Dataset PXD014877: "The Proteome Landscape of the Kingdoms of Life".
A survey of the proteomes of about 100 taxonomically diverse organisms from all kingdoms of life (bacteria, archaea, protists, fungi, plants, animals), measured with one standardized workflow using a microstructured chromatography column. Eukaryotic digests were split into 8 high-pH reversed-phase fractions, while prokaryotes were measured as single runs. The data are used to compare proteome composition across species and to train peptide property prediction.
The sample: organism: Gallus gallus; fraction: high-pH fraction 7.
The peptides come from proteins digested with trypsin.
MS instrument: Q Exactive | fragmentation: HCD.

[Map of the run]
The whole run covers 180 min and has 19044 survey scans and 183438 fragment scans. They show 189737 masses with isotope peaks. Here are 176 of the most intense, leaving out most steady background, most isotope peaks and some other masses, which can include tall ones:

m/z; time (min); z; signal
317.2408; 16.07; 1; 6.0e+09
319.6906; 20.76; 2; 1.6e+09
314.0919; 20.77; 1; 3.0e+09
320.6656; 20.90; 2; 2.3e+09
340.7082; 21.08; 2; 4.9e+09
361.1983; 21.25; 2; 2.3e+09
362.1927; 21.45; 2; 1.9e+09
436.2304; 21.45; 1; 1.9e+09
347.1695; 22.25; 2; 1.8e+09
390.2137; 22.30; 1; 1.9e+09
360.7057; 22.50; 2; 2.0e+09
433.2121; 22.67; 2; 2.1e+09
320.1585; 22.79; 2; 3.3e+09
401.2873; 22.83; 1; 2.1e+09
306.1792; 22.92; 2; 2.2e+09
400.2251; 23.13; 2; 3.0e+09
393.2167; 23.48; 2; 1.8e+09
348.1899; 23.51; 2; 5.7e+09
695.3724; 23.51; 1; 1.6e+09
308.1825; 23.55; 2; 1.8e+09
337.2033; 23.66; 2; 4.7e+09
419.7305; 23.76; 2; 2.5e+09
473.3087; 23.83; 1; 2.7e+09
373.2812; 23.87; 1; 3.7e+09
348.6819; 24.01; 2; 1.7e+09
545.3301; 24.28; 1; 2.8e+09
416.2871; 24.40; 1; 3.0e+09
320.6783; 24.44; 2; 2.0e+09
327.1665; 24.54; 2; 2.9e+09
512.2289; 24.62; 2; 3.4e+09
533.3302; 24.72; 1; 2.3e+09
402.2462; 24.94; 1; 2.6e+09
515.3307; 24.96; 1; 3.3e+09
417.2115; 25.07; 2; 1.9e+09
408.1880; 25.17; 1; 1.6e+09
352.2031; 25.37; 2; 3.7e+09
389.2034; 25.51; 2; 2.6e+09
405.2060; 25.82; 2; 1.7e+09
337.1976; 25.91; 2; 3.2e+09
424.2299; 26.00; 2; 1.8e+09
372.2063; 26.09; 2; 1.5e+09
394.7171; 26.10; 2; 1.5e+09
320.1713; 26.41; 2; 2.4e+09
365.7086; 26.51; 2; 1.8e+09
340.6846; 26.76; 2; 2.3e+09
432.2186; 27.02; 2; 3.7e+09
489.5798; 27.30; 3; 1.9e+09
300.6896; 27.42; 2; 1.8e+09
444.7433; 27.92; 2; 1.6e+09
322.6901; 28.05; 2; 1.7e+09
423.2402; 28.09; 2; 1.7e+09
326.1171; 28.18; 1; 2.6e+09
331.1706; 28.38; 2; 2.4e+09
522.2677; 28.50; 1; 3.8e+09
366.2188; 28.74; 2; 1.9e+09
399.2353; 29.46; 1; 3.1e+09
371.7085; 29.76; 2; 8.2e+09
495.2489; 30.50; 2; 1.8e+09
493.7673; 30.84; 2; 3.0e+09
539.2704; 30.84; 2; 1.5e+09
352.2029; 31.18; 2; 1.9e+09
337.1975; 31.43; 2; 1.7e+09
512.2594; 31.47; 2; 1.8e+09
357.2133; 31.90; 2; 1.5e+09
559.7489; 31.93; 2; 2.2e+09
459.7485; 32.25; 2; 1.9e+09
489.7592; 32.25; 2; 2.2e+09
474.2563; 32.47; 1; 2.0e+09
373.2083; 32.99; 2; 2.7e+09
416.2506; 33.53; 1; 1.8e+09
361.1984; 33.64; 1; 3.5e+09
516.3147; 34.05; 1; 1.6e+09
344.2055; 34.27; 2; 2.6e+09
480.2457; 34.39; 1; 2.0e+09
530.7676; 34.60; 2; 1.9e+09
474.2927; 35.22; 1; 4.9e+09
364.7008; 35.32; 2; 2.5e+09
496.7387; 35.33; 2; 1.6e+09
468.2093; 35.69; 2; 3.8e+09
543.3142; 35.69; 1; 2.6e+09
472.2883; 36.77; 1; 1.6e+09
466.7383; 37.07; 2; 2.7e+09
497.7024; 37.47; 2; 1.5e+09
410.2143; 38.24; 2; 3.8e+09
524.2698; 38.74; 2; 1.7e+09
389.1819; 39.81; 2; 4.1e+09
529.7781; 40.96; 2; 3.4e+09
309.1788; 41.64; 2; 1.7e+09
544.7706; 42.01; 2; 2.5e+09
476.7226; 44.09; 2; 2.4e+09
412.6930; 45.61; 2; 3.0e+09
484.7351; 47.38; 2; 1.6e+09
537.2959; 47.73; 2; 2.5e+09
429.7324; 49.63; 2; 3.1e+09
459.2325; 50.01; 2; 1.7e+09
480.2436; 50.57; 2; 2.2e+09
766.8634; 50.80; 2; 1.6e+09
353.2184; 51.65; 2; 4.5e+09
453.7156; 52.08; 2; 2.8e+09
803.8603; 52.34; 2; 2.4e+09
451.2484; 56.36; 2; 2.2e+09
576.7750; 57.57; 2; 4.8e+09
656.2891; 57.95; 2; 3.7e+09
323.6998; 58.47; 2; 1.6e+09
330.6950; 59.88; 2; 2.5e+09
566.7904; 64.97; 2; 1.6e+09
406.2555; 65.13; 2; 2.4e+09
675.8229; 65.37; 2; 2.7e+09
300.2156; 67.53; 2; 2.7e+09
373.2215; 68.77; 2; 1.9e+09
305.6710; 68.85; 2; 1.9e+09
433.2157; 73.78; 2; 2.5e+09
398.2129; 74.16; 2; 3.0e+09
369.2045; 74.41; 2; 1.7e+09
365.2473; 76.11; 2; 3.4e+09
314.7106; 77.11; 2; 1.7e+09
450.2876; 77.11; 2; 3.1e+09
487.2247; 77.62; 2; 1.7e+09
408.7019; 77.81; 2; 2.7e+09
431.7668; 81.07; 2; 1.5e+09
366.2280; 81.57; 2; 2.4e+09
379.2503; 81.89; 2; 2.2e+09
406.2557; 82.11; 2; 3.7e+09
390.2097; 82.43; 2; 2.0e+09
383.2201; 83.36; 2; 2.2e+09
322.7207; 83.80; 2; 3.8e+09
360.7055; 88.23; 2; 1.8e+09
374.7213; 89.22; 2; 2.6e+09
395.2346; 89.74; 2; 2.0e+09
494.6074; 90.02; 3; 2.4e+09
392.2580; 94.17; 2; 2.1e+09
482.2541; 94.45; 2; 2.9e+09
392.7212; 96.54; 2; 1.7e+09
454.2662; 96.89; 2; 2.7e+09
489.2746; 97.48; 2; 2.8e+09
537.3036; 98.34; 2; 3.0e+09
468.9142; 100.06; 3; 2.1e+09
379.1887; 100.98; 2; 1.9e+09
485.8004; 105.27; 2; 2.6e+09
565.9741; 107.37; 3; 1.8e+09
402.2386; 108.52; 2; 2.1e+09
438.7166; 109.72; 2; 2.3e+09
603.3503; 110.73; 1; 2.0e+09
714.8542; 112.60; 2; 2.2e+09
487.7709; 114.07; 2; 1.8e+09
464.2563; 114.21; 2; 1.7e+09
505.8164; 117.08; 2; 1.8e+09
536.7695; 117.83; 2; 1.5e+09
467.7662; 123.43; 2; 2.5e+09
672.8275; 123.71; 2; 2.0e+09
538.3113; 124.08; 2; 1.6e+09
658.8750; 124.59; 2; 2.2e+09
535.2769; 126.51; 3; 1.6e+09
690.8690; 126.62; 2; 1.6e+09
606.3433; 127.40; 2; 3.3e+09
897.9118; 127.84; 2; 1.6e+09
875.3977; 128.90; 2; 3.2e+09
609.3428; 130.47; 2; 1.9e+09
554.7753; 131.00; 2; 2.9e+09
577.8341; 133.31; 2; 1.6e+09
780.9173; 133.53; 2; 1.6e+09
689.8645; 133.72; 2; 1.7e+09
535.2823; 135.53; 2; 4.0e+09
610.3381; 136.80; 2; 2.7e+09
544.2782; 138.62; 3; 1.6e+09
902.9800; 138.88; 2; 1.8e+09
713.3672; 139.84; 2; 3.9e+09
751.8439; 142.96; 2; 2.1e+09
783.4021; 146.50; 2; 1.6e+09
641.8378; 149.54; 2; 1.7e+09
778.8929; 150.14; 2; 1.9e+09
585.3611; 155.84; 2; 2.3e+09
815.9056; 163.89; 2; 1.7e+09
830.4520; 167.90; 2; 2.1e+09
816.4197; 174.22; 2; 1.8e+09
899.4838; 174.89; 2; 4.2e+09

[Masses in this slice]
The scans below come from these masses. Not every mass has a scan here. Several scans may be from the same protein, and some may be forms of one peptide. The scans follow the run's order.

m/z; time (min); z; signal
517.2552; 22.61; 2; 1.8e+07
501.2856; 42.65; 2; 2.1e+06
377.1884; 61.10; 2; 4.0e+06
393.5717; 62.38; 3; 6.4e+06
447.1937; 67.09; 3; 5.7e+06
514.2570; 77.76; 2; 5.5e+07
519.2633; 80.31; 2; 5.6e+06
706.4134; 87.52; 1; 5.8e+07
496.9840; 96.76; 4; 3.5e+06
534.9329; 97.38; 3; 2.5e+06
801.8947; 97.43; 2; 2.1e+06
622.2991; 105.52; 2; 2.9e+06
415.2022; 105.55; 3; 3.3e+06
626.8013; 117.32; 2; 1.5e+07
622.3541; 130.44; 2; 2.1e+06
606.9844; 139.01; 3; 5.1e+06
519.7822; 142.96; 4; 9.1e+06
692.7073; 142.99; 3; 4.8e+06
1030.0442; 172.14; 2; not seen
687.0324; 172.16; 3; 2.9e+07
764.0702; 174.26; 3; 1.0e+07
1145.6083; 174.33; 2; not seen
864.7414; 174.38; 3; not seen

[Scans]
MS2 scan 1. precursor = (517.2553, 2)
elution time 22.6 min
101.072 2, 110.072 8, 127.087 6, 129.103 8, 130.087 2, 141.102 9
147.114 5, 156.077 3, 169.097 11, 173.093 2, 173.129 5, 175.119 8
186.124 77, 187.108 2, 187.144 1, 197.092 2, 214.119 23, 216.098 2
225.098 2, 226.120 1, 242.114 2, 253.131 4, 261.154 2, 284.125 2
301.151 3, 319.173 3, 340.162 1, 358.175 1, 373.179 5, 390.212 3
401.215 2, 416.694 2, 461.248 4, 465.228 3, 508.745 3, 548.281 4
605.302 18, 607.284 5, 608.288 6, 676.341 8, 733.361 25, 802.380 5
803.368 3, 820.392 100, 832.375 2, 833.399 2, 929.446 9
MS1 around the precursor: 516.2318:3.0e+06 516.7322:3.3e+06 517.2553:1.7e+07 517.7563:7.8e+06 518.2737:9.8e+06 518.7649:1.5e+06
Call: NVSGAGSAAGSR (confidence 99%)
Source protein: Desmoplakin spectrin-like domain-containing protein (LOC107050955, A0A8V0Y0I0)
Peak identities:
175.12: y1+
319.17: y3+
390.21: y4+
461.25: y5+
548.28: y6+
605.30: y7+
676.34: y8+
733.36: y9+
820.39: y10+
214.12: b2+
301.15: b3+
358.18: b4+
802.38: y10-H2O+
803.37: y10-NH3+
197.09: b2-NH3+
284.13: b3-NH3+
340.16: b4-H2O+
186.12: a2+
508.75: parent-NH3++
169.10: int VS-H2O
187.11: int VS
216.10: int SGA

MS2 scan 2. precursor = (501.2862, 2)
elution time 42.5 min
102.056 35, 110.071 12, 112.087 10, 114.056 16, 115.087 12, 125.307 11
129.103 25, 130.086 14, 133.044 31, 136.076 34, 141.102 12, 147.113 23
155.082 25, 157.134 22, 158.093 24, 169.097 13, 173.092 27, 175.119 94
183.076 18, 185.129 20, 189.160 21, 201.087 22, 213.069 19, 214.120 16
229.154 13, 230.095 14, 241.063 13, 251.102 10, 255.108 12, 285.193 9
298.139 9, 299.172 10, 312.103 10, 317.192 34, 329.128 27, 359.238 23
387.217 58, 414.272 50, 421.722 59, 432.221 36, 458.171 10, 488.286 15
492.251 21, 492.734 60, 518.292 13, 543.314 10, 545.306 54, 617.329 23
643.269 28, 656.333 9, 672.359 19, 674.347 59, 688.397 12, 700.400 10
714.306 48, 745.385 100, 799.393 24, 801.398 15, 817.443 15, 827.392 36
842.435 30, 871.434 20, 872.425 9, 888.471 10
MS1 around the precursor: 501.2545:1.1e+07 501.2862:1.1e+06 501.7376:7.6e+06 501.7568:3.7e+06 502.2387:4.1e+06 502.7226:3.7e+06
Call: LAEAVAATQK (confidence 45%); or IAESLQNVK (confidence 30%)
Another sequence also explains some of the peaks.
Source protein: Tudor-interacting repair regulator protein (NUDT16L1, Q9IAY5), if the peptide is right
Peak identities for the first candidate:
147.11: y1+
518.29: y5+
688.40: y7+
817.44: y8+
888.47: y9+
185.13: b2+
129.10: y1-H2O+
130.09: y1-NH3+
157.13: a2+
102.06: immonium E

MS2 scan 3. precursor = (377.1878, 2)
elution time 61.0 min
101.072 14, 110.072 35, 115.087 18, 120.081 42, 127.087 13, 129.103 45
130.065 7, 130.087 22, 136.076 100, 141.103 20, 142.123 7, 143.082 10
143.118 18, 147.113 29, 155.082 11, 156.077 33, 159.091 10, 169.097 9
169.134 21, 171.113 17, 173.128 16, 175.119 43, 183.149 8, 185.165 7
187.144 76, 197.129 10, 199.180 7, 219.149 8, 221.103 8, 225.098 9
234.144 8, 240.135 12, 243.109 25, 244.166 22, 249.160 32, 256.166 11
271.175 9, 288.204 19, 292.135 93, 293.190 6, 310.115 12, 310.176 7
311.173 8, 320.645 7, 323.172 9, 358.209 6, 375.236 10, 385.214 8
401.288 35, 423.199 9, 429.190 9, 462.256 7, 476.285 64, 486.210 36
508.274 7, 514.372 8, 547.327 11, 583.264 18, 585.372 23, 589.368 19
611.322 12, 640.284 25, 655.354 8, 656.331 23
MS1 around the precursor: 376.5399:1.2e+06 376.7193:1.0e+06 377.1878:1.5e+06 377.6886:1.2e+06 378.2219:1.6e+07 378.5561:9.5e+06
Call: LGPGWSH (confidence 99%)
Source protein: Tudor-interacting repair regulator protein (NUDT16L1, Q9IAY5)
Peak identities:
156.08: y1+
243.11: y2+
429.19: y3+
486.21: y4+
583.26: y5+
292.14: y5++
640.28: y6+
320.65: y6++
171.11: b2+
225.10: y2-H2O+
143.12: a2+
110.07: immonium H
159.09: immonium W

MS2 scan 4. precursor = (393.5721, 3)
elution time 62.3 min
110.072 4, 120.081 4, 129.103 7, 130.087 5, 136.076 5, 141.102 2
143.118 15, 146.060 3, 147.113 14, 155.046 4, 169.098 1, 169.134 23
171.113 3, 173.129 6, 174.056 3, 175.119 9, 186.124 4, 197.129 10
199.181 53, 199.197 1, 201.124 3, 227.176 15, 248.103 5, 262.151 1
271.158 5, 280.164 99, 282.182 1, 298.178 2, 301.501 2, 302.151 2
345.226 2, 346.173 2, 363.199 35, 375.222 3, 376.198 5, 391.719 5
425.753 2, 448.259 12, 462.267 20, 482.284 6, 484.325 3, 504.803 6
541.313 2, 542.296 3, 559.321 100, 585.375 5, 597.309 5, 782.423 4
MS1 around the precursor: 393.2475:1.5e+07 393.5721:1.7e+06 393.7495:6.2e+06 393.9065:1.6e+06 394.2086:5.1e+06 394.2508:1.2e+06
Call: GLILK[+57.0215]DHGIR (confidence 40%)
Source protein: Desmoplakin spectrin-like domain-containing protein (LOC107050955, A0A8V0Y0I0), if the peptide is right
Peak identities:
175.12: y1+
345.23: y3+
482.28: y4+
597.31: y5+
782.42: y6+
391.72: y6++
448.26: y7++
504.80: y8++
171.11: b2+
143.12: a2+
110.07: immonium H

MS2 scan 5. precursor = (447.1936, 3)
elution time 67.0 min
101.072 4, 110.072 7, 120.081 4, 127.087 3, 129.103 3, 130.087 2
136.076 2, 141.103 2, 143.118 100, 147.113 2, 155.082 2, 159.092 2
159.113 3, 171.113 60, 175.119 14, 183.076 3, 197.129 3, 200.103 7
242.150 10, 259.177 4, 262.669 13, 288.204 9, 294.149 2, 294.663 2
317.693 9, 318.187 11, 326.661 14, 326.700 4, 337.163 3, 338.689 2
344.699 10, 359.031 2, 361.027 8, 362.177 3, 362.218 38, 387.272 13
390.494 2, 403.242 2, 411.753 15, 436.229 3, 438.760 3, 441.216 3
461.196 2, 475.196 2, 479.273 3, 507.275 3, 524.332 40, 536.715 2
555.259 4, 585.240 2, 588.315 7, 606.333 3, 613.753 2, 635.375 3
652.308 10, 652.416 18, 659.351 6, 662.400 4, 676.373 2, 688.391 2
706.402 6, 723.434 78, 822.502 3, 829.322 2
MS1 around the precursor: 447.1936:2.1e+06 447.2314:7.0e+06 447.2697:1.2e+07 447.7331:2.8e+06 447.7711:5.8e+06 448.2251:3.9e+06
Relative to scan 3, the neutral mass is about 586.20 Da heavier. Recurring here: scan 3's b2+. Shifted by that mass, divided by the ion's charge: that scan's y2+ to 829.32 (y7+ here), y5++ to 585.24 (y10++ here), y6++ to 613.75 (y11++ here).
Call: LGPGWSHSC[+57.0215]HAM (confidence 50%)
Source protein: Tudor-interacting repair regulator protein (NUDT16L1, Q9IAY5), if the peptide is right
Peak identities:
829.32: y7+
536.72: y9++
585.24: y10++
390.49: y10+++
613.75: y11++
171.11: b2+
143.12: a2+
110.07: immonium H
159.09: immonium W

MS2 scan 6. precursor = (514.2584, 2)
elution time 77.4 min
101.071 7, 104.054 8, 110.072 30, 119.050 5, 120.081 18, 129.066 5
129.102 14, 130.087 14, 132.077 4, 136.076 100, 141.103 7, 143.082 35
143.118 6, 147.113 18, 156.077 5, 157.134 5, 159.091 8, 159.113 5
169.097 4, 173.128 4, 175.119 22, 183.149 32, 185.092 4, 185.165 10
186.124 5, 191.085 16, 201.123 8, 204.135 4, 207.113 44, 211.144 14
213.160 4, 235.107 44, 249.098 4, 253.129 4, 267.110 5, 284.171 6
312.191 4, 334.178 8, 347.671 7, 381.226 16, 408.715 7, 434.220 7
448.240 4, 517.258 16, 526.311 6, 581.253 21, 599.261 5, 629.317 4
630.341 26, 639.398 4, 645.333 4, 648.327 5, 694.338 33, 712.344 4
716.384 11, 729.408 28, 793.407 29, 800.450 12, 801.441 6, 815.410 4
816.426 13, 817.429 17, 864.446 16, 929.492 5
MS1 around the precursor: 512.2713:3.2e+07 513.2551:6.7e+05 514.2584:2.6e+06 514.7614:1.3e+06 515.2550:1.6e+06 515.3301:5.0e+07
Call: YAVLM[+15.9949]QMR (confidence 95%)
Source protein: Tudor-interacting repair regulator protein (NUDT16L1, Q9IAY5) (or a close relative)
Peak identities:
175.12: y1+
434.22: y3+
581.25: y4+
694.34: y5+
347.67: y5++
793.41: y6+
864.45: y7+
235.11: b2+
334.18: b3+
517.26: y4-CH4SO+
630.34: y5-CH4SO+
729.41: y6-CH4SO+
800.45: y7-CH4SO+
207.11: a2+
101.07: immonium Q
104.05: immonium M
136.08: immonium Y

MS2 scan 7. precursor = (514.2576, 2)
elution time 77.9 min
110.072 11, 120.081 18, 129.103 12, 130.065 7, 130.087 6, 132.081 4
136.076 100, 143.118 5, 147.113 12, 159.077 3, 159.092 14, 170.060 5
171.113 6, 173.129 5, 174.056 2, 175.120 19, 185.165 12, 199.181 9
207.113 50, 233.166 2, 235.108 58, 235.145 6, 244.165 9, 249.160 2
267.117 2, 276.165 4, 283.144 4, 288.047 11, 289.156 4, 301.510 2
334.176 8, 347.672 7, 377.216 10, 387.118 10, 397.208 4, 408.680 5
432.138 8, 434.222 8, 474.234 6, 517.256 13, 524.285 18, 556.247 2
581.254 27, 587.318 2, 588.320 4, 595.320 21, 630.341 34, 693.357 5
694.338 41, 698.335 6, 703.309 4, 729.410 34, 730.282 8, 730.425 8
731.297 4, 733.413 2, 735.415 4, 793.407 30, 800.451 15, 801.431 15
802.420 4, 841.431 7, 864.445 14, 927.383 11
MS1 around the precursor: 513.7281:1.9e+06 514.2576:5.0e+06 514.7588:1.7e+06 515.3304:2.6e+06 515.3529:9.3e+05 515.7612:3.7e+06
The same precursor as scan 6. The peaks in common include scan 6's b3+, y1+, y3+, y4+, y5+, y5++, y6+ and y7+.
Call: YAVLM[+15.9949]QMR (confidence 95%)
Source protein: Tudor-interacting repair regulator protein (NUDT16L1, Q9IAY5) (or a close relative)
Peak identities:
175.12: y1+
434.22: y3+
581.25: y4+
694.34: y5+
347.67: y5++
793.41: y6+
397.21: y6++
864.45: y7+
235.11: b2+
334.18: b3+
517.26: y4-CH4SO+
630.34: y5-CH4SO+
729.41: y6-CH4SO+
800.45: y7-CH4SO+
207.11: a2+
143.12: int AV-CO
171.11: int AV
136.08: immonium Y

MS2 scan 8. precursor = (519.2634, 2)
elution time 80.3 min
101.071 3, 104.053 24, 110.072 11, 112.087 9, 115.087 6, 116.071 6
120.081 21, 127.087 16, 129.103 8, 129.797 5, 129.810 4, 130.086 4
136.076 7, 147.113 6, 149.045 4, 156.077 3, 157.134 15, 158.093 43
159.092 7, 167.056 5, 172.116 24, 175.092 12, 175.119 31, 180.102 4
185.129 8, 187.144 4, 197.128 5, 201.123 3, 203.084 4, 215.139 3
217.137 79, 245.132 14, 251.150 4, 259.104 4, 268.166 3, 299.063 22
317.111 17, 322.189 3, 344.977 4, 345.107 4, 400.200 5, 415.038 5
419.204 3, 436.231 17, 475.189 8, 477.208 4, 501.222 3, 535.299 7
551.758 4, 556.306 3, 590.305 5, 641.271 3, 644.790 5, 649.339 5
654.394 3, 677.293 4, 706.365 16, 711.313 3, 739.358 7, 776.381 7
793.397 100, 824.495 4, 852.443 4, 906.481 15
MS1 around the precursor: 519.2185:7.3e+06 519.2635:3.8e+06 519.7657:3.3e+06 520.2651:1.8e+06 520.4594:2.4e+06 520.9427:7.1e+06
Call: MLSGNVGGFR (confidence 99%)
Source protein: Desmoplakin spectrin-like domain-containing protein (LOC107050955, A0A8V0Y0I0)
Peak identities:
175.12: y1+
322.19: y2+
436.23: y4+
535.30: y5+
649.34: y6+
706.37: y7+
793.40: y8+
906.48: y9+
245.13: b2+
158.09: y1-NH3+
419.20: y4-NH3+
217.14: a2+
201.12: int LS
259.10: int SGN
104.05: immonium M
112.09: immonium R-NH3
120.08: immonium F

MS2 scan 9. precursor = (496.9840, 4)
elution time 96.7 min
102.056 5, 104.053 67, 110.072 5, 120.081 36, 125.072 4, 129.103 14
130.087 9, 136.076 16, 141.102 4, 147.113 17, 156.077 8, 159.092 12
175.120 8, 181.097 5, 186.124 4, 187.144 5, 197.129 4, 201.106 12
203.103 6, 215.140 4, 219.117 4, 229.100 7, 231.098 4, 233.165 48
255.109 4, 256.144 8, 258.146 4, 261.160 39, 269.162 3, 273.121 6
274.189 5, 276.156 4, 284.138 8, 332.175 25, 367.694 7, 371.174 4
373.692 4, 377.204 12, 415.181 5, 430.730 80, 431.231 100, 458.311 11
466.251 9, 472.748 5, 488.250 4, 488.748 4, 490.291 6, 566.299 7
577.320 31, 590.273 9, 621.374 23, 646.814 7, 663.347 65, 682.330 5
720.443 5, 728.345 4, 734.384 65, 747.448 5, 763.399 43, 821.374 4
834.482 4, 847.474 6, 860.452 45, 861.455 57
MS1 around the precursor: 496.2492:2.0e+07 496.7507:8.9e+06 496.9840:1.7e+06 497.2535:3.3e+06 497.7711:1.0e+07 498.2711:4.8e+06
Call: LTEADYLC[+57.0215]SHLTDGPHR (confidence 90%)
Source protein: Tudor-interacting repair regulator protein (NUDT16L1, Q9IAY5)
Peak identities:
175.12: y1+
466.25: y4+
682.33: y6+
590.27: y10++
646.81: y11++
728.35: y12++
821.37: y14++
215.14: b2+
197.13: b2-H2O+
187.14: a2+
102.06: immonium E
110.07: immonium H
136.08: immonium Y
Apparently also in the isolation window: MPWSITEK [z=2] - y1+ 147.11, b2+ 229.10, y2+ 276.16, y3+ 377.20, b3+ 415.18, y4+ 490.29, y5+ 577.32, y6+ 763.40, y7+ 860.45

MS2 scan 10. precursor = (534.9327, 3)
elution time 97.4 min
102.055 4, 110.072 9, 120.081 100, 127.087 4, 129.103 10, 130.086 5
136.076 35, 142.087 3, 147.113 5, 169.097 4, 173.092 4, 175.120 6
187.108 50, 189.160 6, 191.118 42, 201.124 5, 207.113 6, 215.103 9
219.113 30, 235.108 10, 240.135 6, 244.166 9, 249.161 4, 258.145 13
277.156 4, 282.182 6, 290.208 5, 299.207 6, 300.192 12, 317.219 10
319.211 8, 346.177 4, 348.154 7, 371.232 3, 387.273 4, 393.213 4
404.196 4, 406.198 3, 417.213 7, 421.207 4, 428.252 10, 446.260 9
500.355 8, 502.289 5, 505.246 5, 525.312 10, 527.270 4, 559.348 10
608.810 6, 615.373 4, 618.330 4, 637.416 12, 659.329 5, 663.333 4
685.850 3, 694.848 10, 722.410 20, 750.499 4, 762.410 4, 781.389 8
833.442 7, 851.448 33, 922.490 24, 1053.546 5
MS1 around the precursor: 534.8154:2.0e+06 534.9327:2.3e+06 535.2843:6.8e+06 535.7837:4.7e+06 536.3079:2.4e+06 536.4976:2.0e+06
Call: DVATYSK[+57.0215]YLTC[+57.0215]PK (confidence 75%)
Source protein: Desmoplakin spectrin-like domain-containing protein (LOC107050955, A0A8V0Y0I0), if the peptide is right
Peak identities:
147.11: y1+
244.17: y2+
404.20: y3+
505.25: y4+
618.33: y5+
781.39: y6+
1053.55: y8+
527.27: y8++
608.81: y9++
659.33: y10++
694.85: y11++
215.10: b2+
129.10: y1-H2O+
130.09: y1-NH3+
685.85: y11-H2O++
187.11: a2+
258.15: a3+
136.08: immonium Y

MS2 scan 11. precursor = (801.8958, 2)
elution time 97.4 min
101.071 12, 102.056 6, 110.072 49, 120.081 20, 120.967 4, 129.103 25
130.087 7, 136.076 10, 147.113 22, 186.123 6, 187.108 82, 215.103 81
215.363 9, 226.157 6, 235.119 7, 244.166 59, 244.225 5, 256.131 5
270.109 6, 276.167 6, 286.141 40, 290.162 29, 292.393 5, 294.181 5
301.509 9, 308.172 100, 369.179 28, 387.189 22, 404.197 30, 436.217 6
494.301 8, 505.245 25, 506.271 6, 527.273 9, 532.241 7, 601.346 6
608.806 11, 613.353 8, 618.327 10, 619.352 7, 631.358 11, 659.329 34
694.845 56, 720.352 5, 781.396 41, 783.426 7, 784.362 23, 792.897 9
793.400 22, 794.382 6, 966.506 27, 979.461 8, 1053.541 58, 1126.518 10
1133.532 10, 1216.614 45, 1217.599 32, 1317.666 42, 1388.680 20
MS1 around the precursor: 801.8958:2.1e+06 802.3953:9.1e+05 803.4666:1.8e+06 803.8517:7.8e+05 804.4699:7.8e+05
Call: DVATYSK[+57.0215]YLTC[+57.0215]PK (confidence 90%)
Source protein: Desmoplakin spectrin-like domain-containing protein (LOC107050955, A0A8V0Y0I0)
Peak identities:
147.11: y1+
244.17: y2+
404.20: y3+
505.25: y4+
618.33: y5+
781.40: y6+
966.51: y7+
1053.54: y8+
527.27: y8++
1216.61: y9+
608.81: y9++
1317.67: y10+
659.33: y10++
1388.68: y11+
694.85: y11++
215.10: b2+
286.14: b3+
387.19: b4+
129.10: y1-H2O+
130.09: y1-NH3+
226.16: y2-H2O+
369.18: b4-H2O+
532.24: b5-H2O+
187.11: a2+
792.90: parent-H2O++
436.22: int YSK[+57.0215]
136.08: immonium Y

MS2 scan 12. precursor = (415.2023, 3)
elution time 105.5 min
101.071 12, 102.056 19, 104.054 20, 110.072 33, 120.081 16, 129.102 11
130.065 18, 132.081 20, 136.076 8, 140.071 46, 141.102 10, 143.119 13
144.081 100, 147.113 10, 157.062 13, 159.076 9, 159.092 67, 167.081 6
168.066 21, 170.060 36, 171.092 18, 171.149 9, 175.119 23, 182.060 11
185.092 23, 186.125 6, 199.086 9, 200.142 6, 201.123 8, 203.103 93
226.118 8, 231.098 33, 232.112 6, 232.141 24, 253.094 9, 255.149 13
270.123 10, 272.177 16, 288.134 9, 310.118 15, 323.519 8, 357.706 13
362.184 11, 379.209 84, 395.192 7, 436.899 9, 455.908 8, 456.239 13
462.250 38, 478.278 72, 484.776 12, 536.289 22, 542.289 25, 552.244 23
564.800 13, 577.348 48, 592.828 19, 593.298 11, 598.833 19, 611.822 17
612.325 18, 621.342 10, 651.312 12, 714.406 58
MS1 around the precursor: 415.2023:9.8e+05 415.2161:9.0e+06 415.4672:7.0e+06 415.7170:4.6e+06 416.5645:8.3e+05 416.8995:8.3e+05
Call: DHGLEVMGMVR (confidence 90%)
Source protein: Tudor-interacting repair regulator protein (NUDT16L1, Q9IAY5)
Peak identities:
175.12: y1+
462.25: y4+
593.30: y5+
253.09: b2+
310.12: b3+
552.24: b5+
651.31: b6+
102.06: immonium E
104.05: immonium M
110.07: immonium H

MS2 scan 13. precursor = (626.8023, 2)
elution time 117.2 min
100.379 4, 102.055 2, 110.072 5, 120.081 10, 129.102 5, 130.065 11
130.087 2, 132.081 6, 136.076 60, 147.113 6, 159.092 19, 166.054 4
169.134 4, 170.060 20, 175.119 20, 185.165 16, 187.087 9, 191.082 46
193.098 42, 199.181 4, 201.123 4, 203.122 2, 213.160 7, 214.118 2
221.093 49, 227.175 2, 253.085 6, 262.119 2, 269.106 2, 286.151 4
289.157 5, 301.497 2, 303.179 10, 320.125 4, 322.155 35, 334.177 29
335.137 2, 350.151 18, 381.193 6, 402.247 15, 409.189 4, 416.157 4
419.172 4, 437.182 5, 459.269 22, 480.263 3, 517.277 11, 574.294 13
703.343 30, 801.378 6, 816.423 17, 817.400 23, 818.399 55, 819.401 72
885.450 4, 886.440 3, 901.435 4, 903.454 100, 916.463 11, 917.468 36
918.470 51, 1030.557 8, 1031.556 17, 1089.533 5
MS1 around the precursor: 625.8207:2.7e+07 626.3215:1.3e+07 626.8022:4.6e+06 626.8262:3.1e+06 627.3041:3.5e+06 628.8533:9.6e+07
Call: YWSLEDGLNR (confidence 99%)
Source protein: Tudor-interacting repair regulator protein (NUDT16L1, Q9IAY5)
Peak identities:
175.12: y1+
402.25: y3+
459.27: y4+
574.29: y5+
703.34: y6+
816.42: y7+
903.45: y8+
1089.53: y9+
350.15: b2+
437.18: b3+
885.45: y8-H2O+
419.17: b3-H2O+
322.16: a2+
409.19: a3+
102.06: immonium E
136.08: immonium Y
159.09: immonium W

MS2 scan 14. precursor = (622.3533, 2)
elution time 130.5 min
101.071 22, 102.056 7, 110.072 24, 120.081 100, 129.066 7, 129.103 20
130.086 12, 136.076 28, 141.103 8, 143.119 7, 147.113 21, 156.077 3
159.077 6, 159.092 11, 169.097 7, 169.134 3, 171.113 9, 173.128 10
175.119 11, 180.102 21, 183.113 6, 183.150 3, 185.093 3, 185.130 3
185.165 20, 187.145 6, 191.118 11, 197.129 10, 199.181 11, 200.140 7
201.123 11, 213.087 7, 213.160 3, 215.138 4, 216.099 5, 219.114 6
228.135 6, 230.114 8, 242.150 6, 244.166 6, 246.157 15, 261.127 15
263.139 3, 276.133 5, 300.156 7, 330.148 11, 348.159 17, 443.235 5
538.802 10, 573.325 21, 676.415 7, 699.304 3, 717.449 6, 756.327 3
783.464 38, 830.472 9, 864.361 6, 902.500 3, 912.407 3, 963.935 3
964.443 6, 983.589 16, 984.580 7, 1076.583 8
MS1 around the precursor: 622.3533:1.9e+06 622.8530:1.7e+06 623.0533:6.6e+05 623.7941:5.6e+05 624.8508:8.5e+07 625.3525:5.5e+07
Call: IM[+15.9949]SLPLPESLK (confidence 99%)
Source protein: Protein-L-isoaspartate O-methyltransferase domain-containing protein 1 (PCMTD1, Q5ZMR3)
Peak identities:
147.11: y1+
573.33: y5+
783.46: y7+
983.59: y9+
261.13: b2+
348.16: b3+
129.10: y1-H2O+
130.09: y1-NH3+
197.13: b2-CH4SO+
330.15: b3-H2O+
443.24: b4-H2O+
102.06: immonium E

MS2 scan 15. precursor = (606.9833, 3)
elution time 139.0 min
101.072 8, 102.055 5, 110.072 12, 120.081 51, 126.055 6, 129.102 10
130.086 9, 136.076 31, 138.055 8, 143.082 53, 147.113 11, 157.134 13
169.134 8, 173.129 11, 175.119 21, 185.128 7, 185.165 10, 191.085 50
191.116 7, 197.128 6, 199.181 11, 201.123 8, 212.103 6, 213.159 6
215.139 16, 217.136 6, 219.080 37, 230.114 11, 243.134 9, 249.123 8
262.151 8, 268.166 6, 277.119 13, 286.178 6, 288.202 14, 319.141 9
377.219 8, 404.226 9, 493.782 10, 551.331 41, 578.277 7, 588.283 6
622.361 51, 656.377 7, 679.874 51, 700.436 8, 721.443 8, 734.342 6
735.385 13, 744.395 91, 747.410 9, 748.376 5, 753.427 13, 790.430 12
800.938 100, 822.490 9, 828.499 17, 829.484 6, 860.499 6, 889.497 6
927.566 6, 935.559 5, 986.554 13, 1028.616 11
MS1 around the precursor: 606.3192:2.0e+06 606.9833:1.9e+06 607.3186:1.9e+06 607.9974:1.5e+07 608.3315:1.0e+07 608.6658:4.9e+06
Call: SMIEDGTGLRLLEASAR (confidence 90%)
Source protein: Desmoplakin spectrin-like domain-containing protein (LOC107050955, A0A8V0Y0I0)
Peak identities:
175.12: y1+
404.23: y4+
1028.62: y9+
622.36: y12++
679.87: y13++
744.40: y14++
800.94: y15++
219.08: b2+
735.39: y14-H2O++
191.09: a2+
212.10: int ASA-H2O
215.14: int IE-CO
230.11: int ASA
243.13: int IE
102.06: immonium E
Apparently also in the isolation window: AITVQEIAVLR [z=2] - b2+ 185.13, b3+ 286.18, y2+ 288.20, y6+ 700.44, y7+ 828.50, y8+ 927.57

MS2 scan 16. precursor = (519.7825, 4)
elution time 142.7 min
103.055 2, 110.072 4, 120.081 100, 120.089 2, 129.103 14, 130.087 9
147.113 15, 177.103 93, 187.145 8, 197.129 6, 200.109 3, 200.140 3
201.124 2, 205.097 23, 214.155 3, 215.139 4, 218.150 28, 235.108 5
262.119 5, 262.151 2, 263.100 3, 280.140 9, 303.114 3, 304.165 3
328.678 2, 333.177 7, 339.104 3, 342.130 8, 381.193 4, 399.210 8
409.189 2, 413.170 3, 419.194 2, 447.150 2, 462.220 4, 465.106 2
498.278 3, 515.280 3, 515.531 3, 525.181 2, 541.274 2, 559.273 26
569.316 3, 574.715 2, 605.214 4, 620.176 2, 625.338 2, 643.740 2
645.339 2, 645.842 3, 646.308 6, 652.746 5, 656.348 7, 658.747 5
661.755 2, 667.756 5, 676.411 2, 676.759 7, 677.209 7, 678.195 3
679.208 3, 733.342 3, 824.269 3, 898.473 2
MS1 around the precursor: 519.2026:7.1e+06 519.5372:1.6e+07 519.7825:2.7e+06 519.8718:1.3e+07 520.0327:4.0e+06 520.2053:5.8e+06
Call: QLTLEELHTIEISAVHSR (confidence 90%)
Source protein: Tudor-interacting repair regulator protein (NUDT16L1, Q9IAY5)
Peak identities:
262.15: y2+
399.21: y3+
200.11: y3++
498.28: y4+
569.32: y5+
656.35: y6+
328.68: y6++
898.47: y8+
625.34: y11++
645.34: b11-H2O++
214.16: a2+
515.28: parent-H2O++++
515.53: parent-NH3++++
110.07: immonium H
645.84: b11-H2O++ 13C

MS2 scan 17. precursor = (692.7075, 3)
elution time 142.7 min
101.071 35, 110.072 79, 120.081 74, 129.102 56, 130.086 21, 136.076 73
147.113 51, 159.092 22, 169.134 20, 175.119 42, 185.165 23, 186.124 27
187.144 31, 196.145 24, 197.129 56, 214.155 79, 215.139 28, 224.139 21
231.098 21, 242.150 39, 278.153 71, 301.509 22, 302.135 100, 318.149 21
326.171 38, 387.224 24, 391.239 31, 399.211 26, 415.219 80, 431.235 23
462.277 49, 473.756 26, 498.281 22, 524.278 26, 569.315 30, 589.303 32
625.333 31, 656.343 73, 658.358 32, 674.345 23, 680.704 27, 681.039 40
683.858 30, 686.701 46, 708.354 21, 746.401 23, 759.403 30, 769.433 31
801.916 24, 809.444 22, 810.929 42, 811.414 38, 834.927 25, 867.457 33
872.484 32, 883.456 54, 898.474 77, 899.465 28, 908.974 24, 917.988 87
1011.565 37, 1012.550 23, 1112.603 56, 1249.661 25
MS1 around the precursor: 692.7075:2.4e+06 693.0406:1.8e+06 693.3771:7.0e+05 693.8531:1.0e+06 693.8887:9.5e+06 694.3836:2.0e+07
Same neutral mass as scan 16, at another charge and at about the same time. Shared peaks include scan 16's y3+, y4+, y5+, y6+, y8+ and y11++.
Call: QLTLEELHTIEISAVHSR (confidence 99%)
Source protein: Tudor-interacting repair regulator protein (NUDT16L1, Q9IAY5)
Peak identities:
175.12: y1+
399.21: y3+
498.28: y4+
569.32: y5+
656.34: y6+
769.43: y7+
898.47: y8+
1011.57: y9+
1112.60: y10+
1249.66: y11+
625.33: y11++
746.40: y13++
810.93: y14++
867.46: y15++
917.99: y16++
242.15: b2+
801.92: y14-H2O++
908.97: y16-H2O++
224.14: b2-H2O+
326.17: b3-NH3+
809.44: b7-H2O+
473.76: b8-H2O++
524.28: b9-H2O++
899.47: b16-NH3++
101.07: a1+
214.16: a2+
686.70: parent-H2O+++
187.14: int LT-CO
197.13: int LT-H2O
215.14: int LT
110.07: immonium H

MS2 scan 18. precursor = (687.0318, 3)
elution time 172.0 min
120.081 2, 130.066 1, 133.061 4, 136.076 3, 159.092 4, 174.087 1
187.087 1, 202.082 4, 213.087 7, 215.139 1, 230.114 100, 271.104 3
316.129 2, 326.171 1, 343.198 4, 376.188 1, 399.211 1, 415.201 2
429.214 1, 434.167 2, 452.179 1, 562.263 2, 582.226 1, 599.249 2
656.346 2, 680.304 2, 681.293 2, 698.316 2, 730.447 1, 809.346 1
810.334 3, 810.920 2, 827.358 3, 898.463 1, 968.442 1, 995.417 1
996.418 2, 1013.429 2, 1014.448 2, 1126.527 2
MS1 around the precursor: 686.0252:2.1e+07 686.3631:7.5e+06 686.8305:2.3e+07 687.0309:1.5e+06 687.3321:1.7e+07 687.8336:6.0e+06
Relative to scan 17, this peptide measures about 17.03 Da lighter. Shared peaks include scan 17's y3+, y6+, y8+ and y14++.
Call: [-17.0265]-QLTLEELHTIEISAVHSR (confidence 90%)
Source protein: Tudor-interacting repair regulator protein (NUDT16L1, Q9IAY5)
Peak identities:
399.21: y3+
656.35: y6+
898.46: y8+
810.92: y14++
326.17: b3+

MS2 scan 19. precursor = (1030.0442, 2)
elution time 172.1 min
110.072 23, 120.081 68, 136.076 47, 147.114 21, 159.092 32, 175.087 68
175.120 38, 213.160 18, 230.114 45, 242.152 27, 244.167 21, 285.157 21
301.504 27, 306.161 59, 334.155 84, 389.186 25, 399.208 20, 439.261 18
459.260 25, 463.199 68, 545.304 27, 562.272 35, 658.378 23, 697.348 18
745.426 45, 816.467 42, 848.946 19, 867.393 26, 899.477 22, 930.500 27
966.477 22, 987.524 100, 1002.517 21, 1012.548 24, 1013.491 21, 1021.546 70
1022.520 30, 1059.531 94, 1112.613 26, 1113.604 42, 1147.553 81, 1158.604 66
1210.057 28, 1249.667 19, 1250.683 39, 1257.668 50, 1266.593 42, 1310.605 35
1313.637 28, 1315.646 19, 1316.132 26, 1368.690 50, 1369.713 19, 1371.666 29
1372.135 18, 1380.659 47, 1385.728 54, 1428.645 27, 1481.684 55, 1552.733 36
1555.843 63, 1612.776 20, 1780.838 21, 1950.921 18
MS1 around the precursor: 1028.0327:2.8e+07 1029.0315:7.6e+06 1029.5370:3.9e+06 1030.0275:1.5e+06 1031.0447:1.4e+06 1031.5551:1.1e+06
Compared with scan 17, the neutral mass is about 17.03 Da lighter. Recurring here: that scan's y1+, y3+, y10+ and y11+.
Call: [-17.0265]-QLTLEELHTIEISAVHSR (confidence 90%)
Source protein: Tudor-interacting repair regulator protein (NUDT16L1, Q9IAY5)
Peak identities:
175.12: y1+
399.21: y3+
1112.61: y10+
1249.67: y11+
439.26: b4+
697.35: b6+
899.48: b16++
1385.73: b12-H2O+
1021.55: parent-NH3++
110.07: immonium H

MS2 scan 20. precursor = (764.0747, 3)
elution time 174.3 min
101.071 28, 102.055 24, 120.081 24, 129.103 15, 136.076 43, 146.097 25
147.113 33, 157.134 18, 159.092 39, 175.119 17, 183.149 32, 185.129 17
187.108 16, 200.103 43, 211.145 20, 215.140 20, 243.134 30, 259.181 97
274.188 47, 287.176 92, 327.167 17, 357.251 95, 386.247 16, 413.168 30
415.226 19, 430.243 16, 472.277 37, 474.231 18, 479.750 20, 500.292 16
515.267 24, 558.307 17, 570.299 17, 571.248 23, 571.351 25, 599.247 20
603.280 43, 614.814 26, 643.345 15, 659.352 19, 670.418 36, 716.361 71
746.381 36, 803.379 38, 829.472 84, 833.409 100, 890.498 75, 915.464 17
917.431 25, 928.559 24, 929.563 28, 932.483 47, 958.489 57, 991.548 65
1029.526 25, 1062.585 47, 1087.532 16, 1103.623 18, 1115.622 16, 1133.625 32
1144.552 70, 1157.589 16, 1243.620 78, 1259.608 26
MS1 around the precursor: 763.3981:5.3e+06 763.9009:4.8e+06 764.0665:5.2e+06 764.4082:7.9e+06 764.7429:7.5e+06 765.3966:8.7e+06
Call: PGTAFELLEAQAATGYVVDPIK (confidence 90%)
Source protein: Desmoplakin spectrin-like domain-containing protein (LOC107050955, A0A8V0Y0I0)
Peak identities:
147.11: y1+
357.25: y3+
472.28: y4+
571.35: y5+
670.42: y6+
890.50: y8+
991.55: y9+
1062.59: y10+
1133.63: y11+
327.17: b4+
474.23: b5+
603.28: b6+
716.36: b7+
958.49: b9+
1029.53: b10+
1157.59: b11+
129.10: y1-H2O+
1115.62: y11-H2O+
558.31: y11-H2O++
101.07: immonium Q
102.06: immonium E
120.08: immonium F
136.08: immonium Y

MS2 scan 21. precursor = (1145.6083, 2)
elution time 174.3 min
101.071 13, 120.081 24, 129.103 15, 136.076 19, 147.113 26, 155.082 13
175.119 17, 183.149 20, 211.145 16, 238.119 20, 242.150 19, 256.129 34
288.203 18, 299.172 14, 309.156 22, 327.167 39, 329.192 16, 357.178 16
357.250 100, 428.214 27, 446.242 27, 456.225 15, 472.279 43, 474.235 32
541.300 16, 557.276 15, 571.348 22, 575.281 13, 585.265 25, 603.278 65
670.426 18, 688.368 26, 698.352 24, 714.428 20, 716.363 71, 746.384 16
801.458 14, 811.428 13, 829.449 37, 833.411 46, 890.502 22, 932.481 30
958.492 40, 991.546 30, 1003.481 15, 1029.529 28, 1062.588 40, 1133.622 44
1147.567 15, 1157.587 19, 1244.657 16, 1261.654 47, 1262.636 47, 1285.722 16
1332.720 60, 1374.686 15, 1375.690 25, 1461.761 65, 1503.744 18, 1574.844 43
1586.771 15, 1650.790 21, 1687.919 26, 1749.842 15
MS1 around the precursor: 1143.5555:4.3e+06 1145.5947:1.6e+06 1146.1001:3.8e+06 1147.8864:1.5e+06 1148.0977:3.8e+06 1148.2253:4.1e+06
Same neutral mass as scan 20, in a different charge state and at about the same time. The peaks in common include that scan's y1+, y3+, y4+, y5+, y8+, y9+, y10+ and y11+.
Call: PGTAFELLEAQAATGYVVDPIK (confidence 90%)
Source protein: Desmoplakin spectrin-like domain-containing protein (LOC107050955, A0A8V0Y0I0)
Peak identities:
147.11: y1+
357.25: y3+
472.28: y4+
571.35: y5+
890.50: y8+
991.55: y9+
1062.59: y10+
1133.62: y11+
1332.72: y13+
1461.76: y14+
1574.84: y15+
1687.92: y16+
155.08: b2+
256.13: b3+
327.17: b4+
474.24: b5+
603.28: b6+
716.36: b7+
829.45: b8+
958.49: b9+
1029.53: b10+
1157.59: b11+
129.10: y1-H2O+
1244.66: y12-NH3+
238.12: b3-H2O+
309.16: b4-H2O+
456.23: b5-H2O+
585.27: b6-H2O+
698.35: b7-H2O+
811.43: b8-H2O+
299.17: a4+
446.24: a5+
575.28: a6+
688.37: a7+
801.46: a8+
183.15: int PI-CO
211.15: int PI
101.07: immonium Q
120.08: immonium F
136.08: immonium Y

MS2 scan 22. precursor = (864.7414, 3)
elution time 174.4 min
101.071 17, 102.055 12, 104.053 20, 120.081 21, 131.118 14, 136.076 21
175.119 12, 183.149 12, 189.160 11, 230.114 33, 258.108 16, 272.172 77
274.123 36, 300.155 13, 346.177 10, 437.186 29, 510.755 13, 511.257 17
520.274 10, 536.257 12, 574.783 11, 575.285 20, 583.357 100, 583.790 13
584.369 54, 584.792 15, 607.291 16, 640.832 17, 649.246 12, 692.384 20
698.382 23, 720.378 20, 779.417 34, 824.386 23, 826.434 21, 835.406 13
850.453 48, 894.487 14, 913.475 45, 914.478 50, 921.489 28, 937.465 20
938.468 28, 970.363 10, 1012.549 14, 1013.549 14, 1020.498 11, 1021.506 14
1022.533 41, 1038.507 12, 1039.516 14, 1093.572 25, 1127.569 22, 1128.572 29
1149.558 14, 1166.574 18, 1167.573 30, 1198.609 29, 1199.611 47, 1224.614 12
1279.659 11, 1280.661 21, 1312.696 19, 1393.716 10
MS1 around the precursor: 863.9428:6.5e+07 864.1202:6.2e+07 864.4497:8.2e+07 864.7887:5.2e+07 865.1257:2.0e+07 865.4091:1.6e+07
Call: LC[+57.0215]YVALDFEQEMVTAAASSSLER picked at isotope +2 (confidence 30%); or LC[+57.0215]YVALDFEQ[+0.9840]EMVTAAASSSLER picked at isotope +1 (confidence 25%)
The 1 Da shift has two readings: isotope or deamidation.
Source protein: Beta-actin-like protein 2 (Actbl2, Q8BFZ3, Mus musculus), if the peptide is right
Peak identities for the first candidate:
175.12: y1+
274.12: b2+
437.19: b3+
536.26: b4+
607.29: b5+
720.38: b6+
835.41: b7+
692.38: a6+
101.07: immonium Q
102.06: immonium E
104.05: immonium M
120.08: immonium F
136.08: immonium Y

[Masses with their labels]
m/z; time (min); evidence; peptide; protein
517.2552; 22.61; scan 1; NVSGAGSAAGSR; Desmoplakin spectrin-like domain-containing protein (A0A8V0Y0I0)
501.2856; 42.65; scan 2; LAEAVAATQK (only a guess); NUDT16L1, if the peptide is right
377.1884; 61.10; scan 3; LGPGWSH; NUDT16L1
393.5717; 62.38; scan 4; GLILK[+57.0215]DHGIR (only a guess); Desmoplakin spectrin-like domain-containing protein (A0A8V0Y0I0), if the peptide is right
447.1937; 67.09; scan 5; LGPGWSHSC[+57.0215]HAM (uncertain); NUDT16L1, if the peptide is right
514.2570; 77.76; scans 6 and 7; YAVLM[+15.9949]QMR; NUDT16L1 (or a close relative)
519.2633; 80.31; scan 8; MLSGNVGGFR; Desmoplakin spectrin-like domain-containing protein (A0A8V0Y0I0)
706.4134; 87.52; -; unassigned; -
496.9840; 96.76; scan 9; LTEADYLC[+57.0215]SHLTDGPHR; NUDT16L1
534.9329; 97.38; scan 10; DVATYSK[+57.0215]YLTC[+57.0215]PK (uncertain); Desmoplakin spectrin-like domain-containing protein (A0A8V0Y0I0), if the peptide is right
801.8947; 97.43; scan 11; DVATYSK[+57.0215]YLTC[+57.0215]PK; Desmoplakin spectrin-like domain-containing protein (A0A8V0Y0I0)
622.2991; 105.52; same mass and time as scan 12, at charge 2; DHGLEVMGMVR; NUDT16L1
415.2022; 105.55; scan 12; DHGLEVMGMVR; NUDT16L1
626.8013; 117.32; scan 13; YWSLEDGLNR; NUDT16L1
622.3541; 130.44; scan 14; IM[+15.9949]SLPLPESLK; PCMTD1
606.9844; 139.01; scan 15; SMIEDGTGLRLLEASAR; Desmoplakin spectrin-like domain-containing protein (A0A8V0Y0I0)
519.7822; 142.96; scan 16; QLTLEELHTIEISAVHSR; NUDT16L1
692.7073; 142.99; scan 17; QLTLEELHTIEISAVHSR; NUDT16L1
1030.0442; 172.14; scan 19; [-17.0265]-QLTLEELHTIEISAVHSR; NUDT16L1
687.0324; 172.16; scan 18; [-17.0265]-QLTLEELHTIEISAVHSR; NUDT16L1
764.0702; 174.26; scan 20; PGTAFELLEAQAATGYVVDPIK; Desmoplakin spectrin-like domain-containing protein (A0A8V0Y0I0)
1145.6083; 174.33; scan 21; PGTAFELLEAQAATGYVVDPIK; Desmoplakin spectrin-like domain-containing protein (A0A8V0Y0I0)
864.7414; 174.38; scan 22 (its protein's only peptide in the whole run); LC[+57.0215]YVALDFEQEMVTAAASSSLER picked at isotope +2 (only a guess); Actbl2, if the peptide is right (rests on one peptide)

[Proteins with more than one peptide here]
- Scans 1, 8, 11, 15, 20 and 21: 5 peptides of Desmoplakin spectrin-like domain-containing protein (LOC107050955, A0A8V0Y0I0). These scans cover residues 2012-2033, 2287-2296, 2480-2492, 2506-2522 and 2532-2543 of its 2615 residues. Scans 4 and 10 may belong here too.
- Scans 3, 6, 7, 9, 12, 13, 16, 17, 18 and 19: 6 peptides of Tudor-interacting repair regulator protein (NUDT16L1, Q9IAY5). These scans cover residues 42-48, 70-77, 93-102, 113-129 and 138-166 of its 314 residues. 1 of the peptides could also come from a close relative. Scans 2 and 5 may belong here too.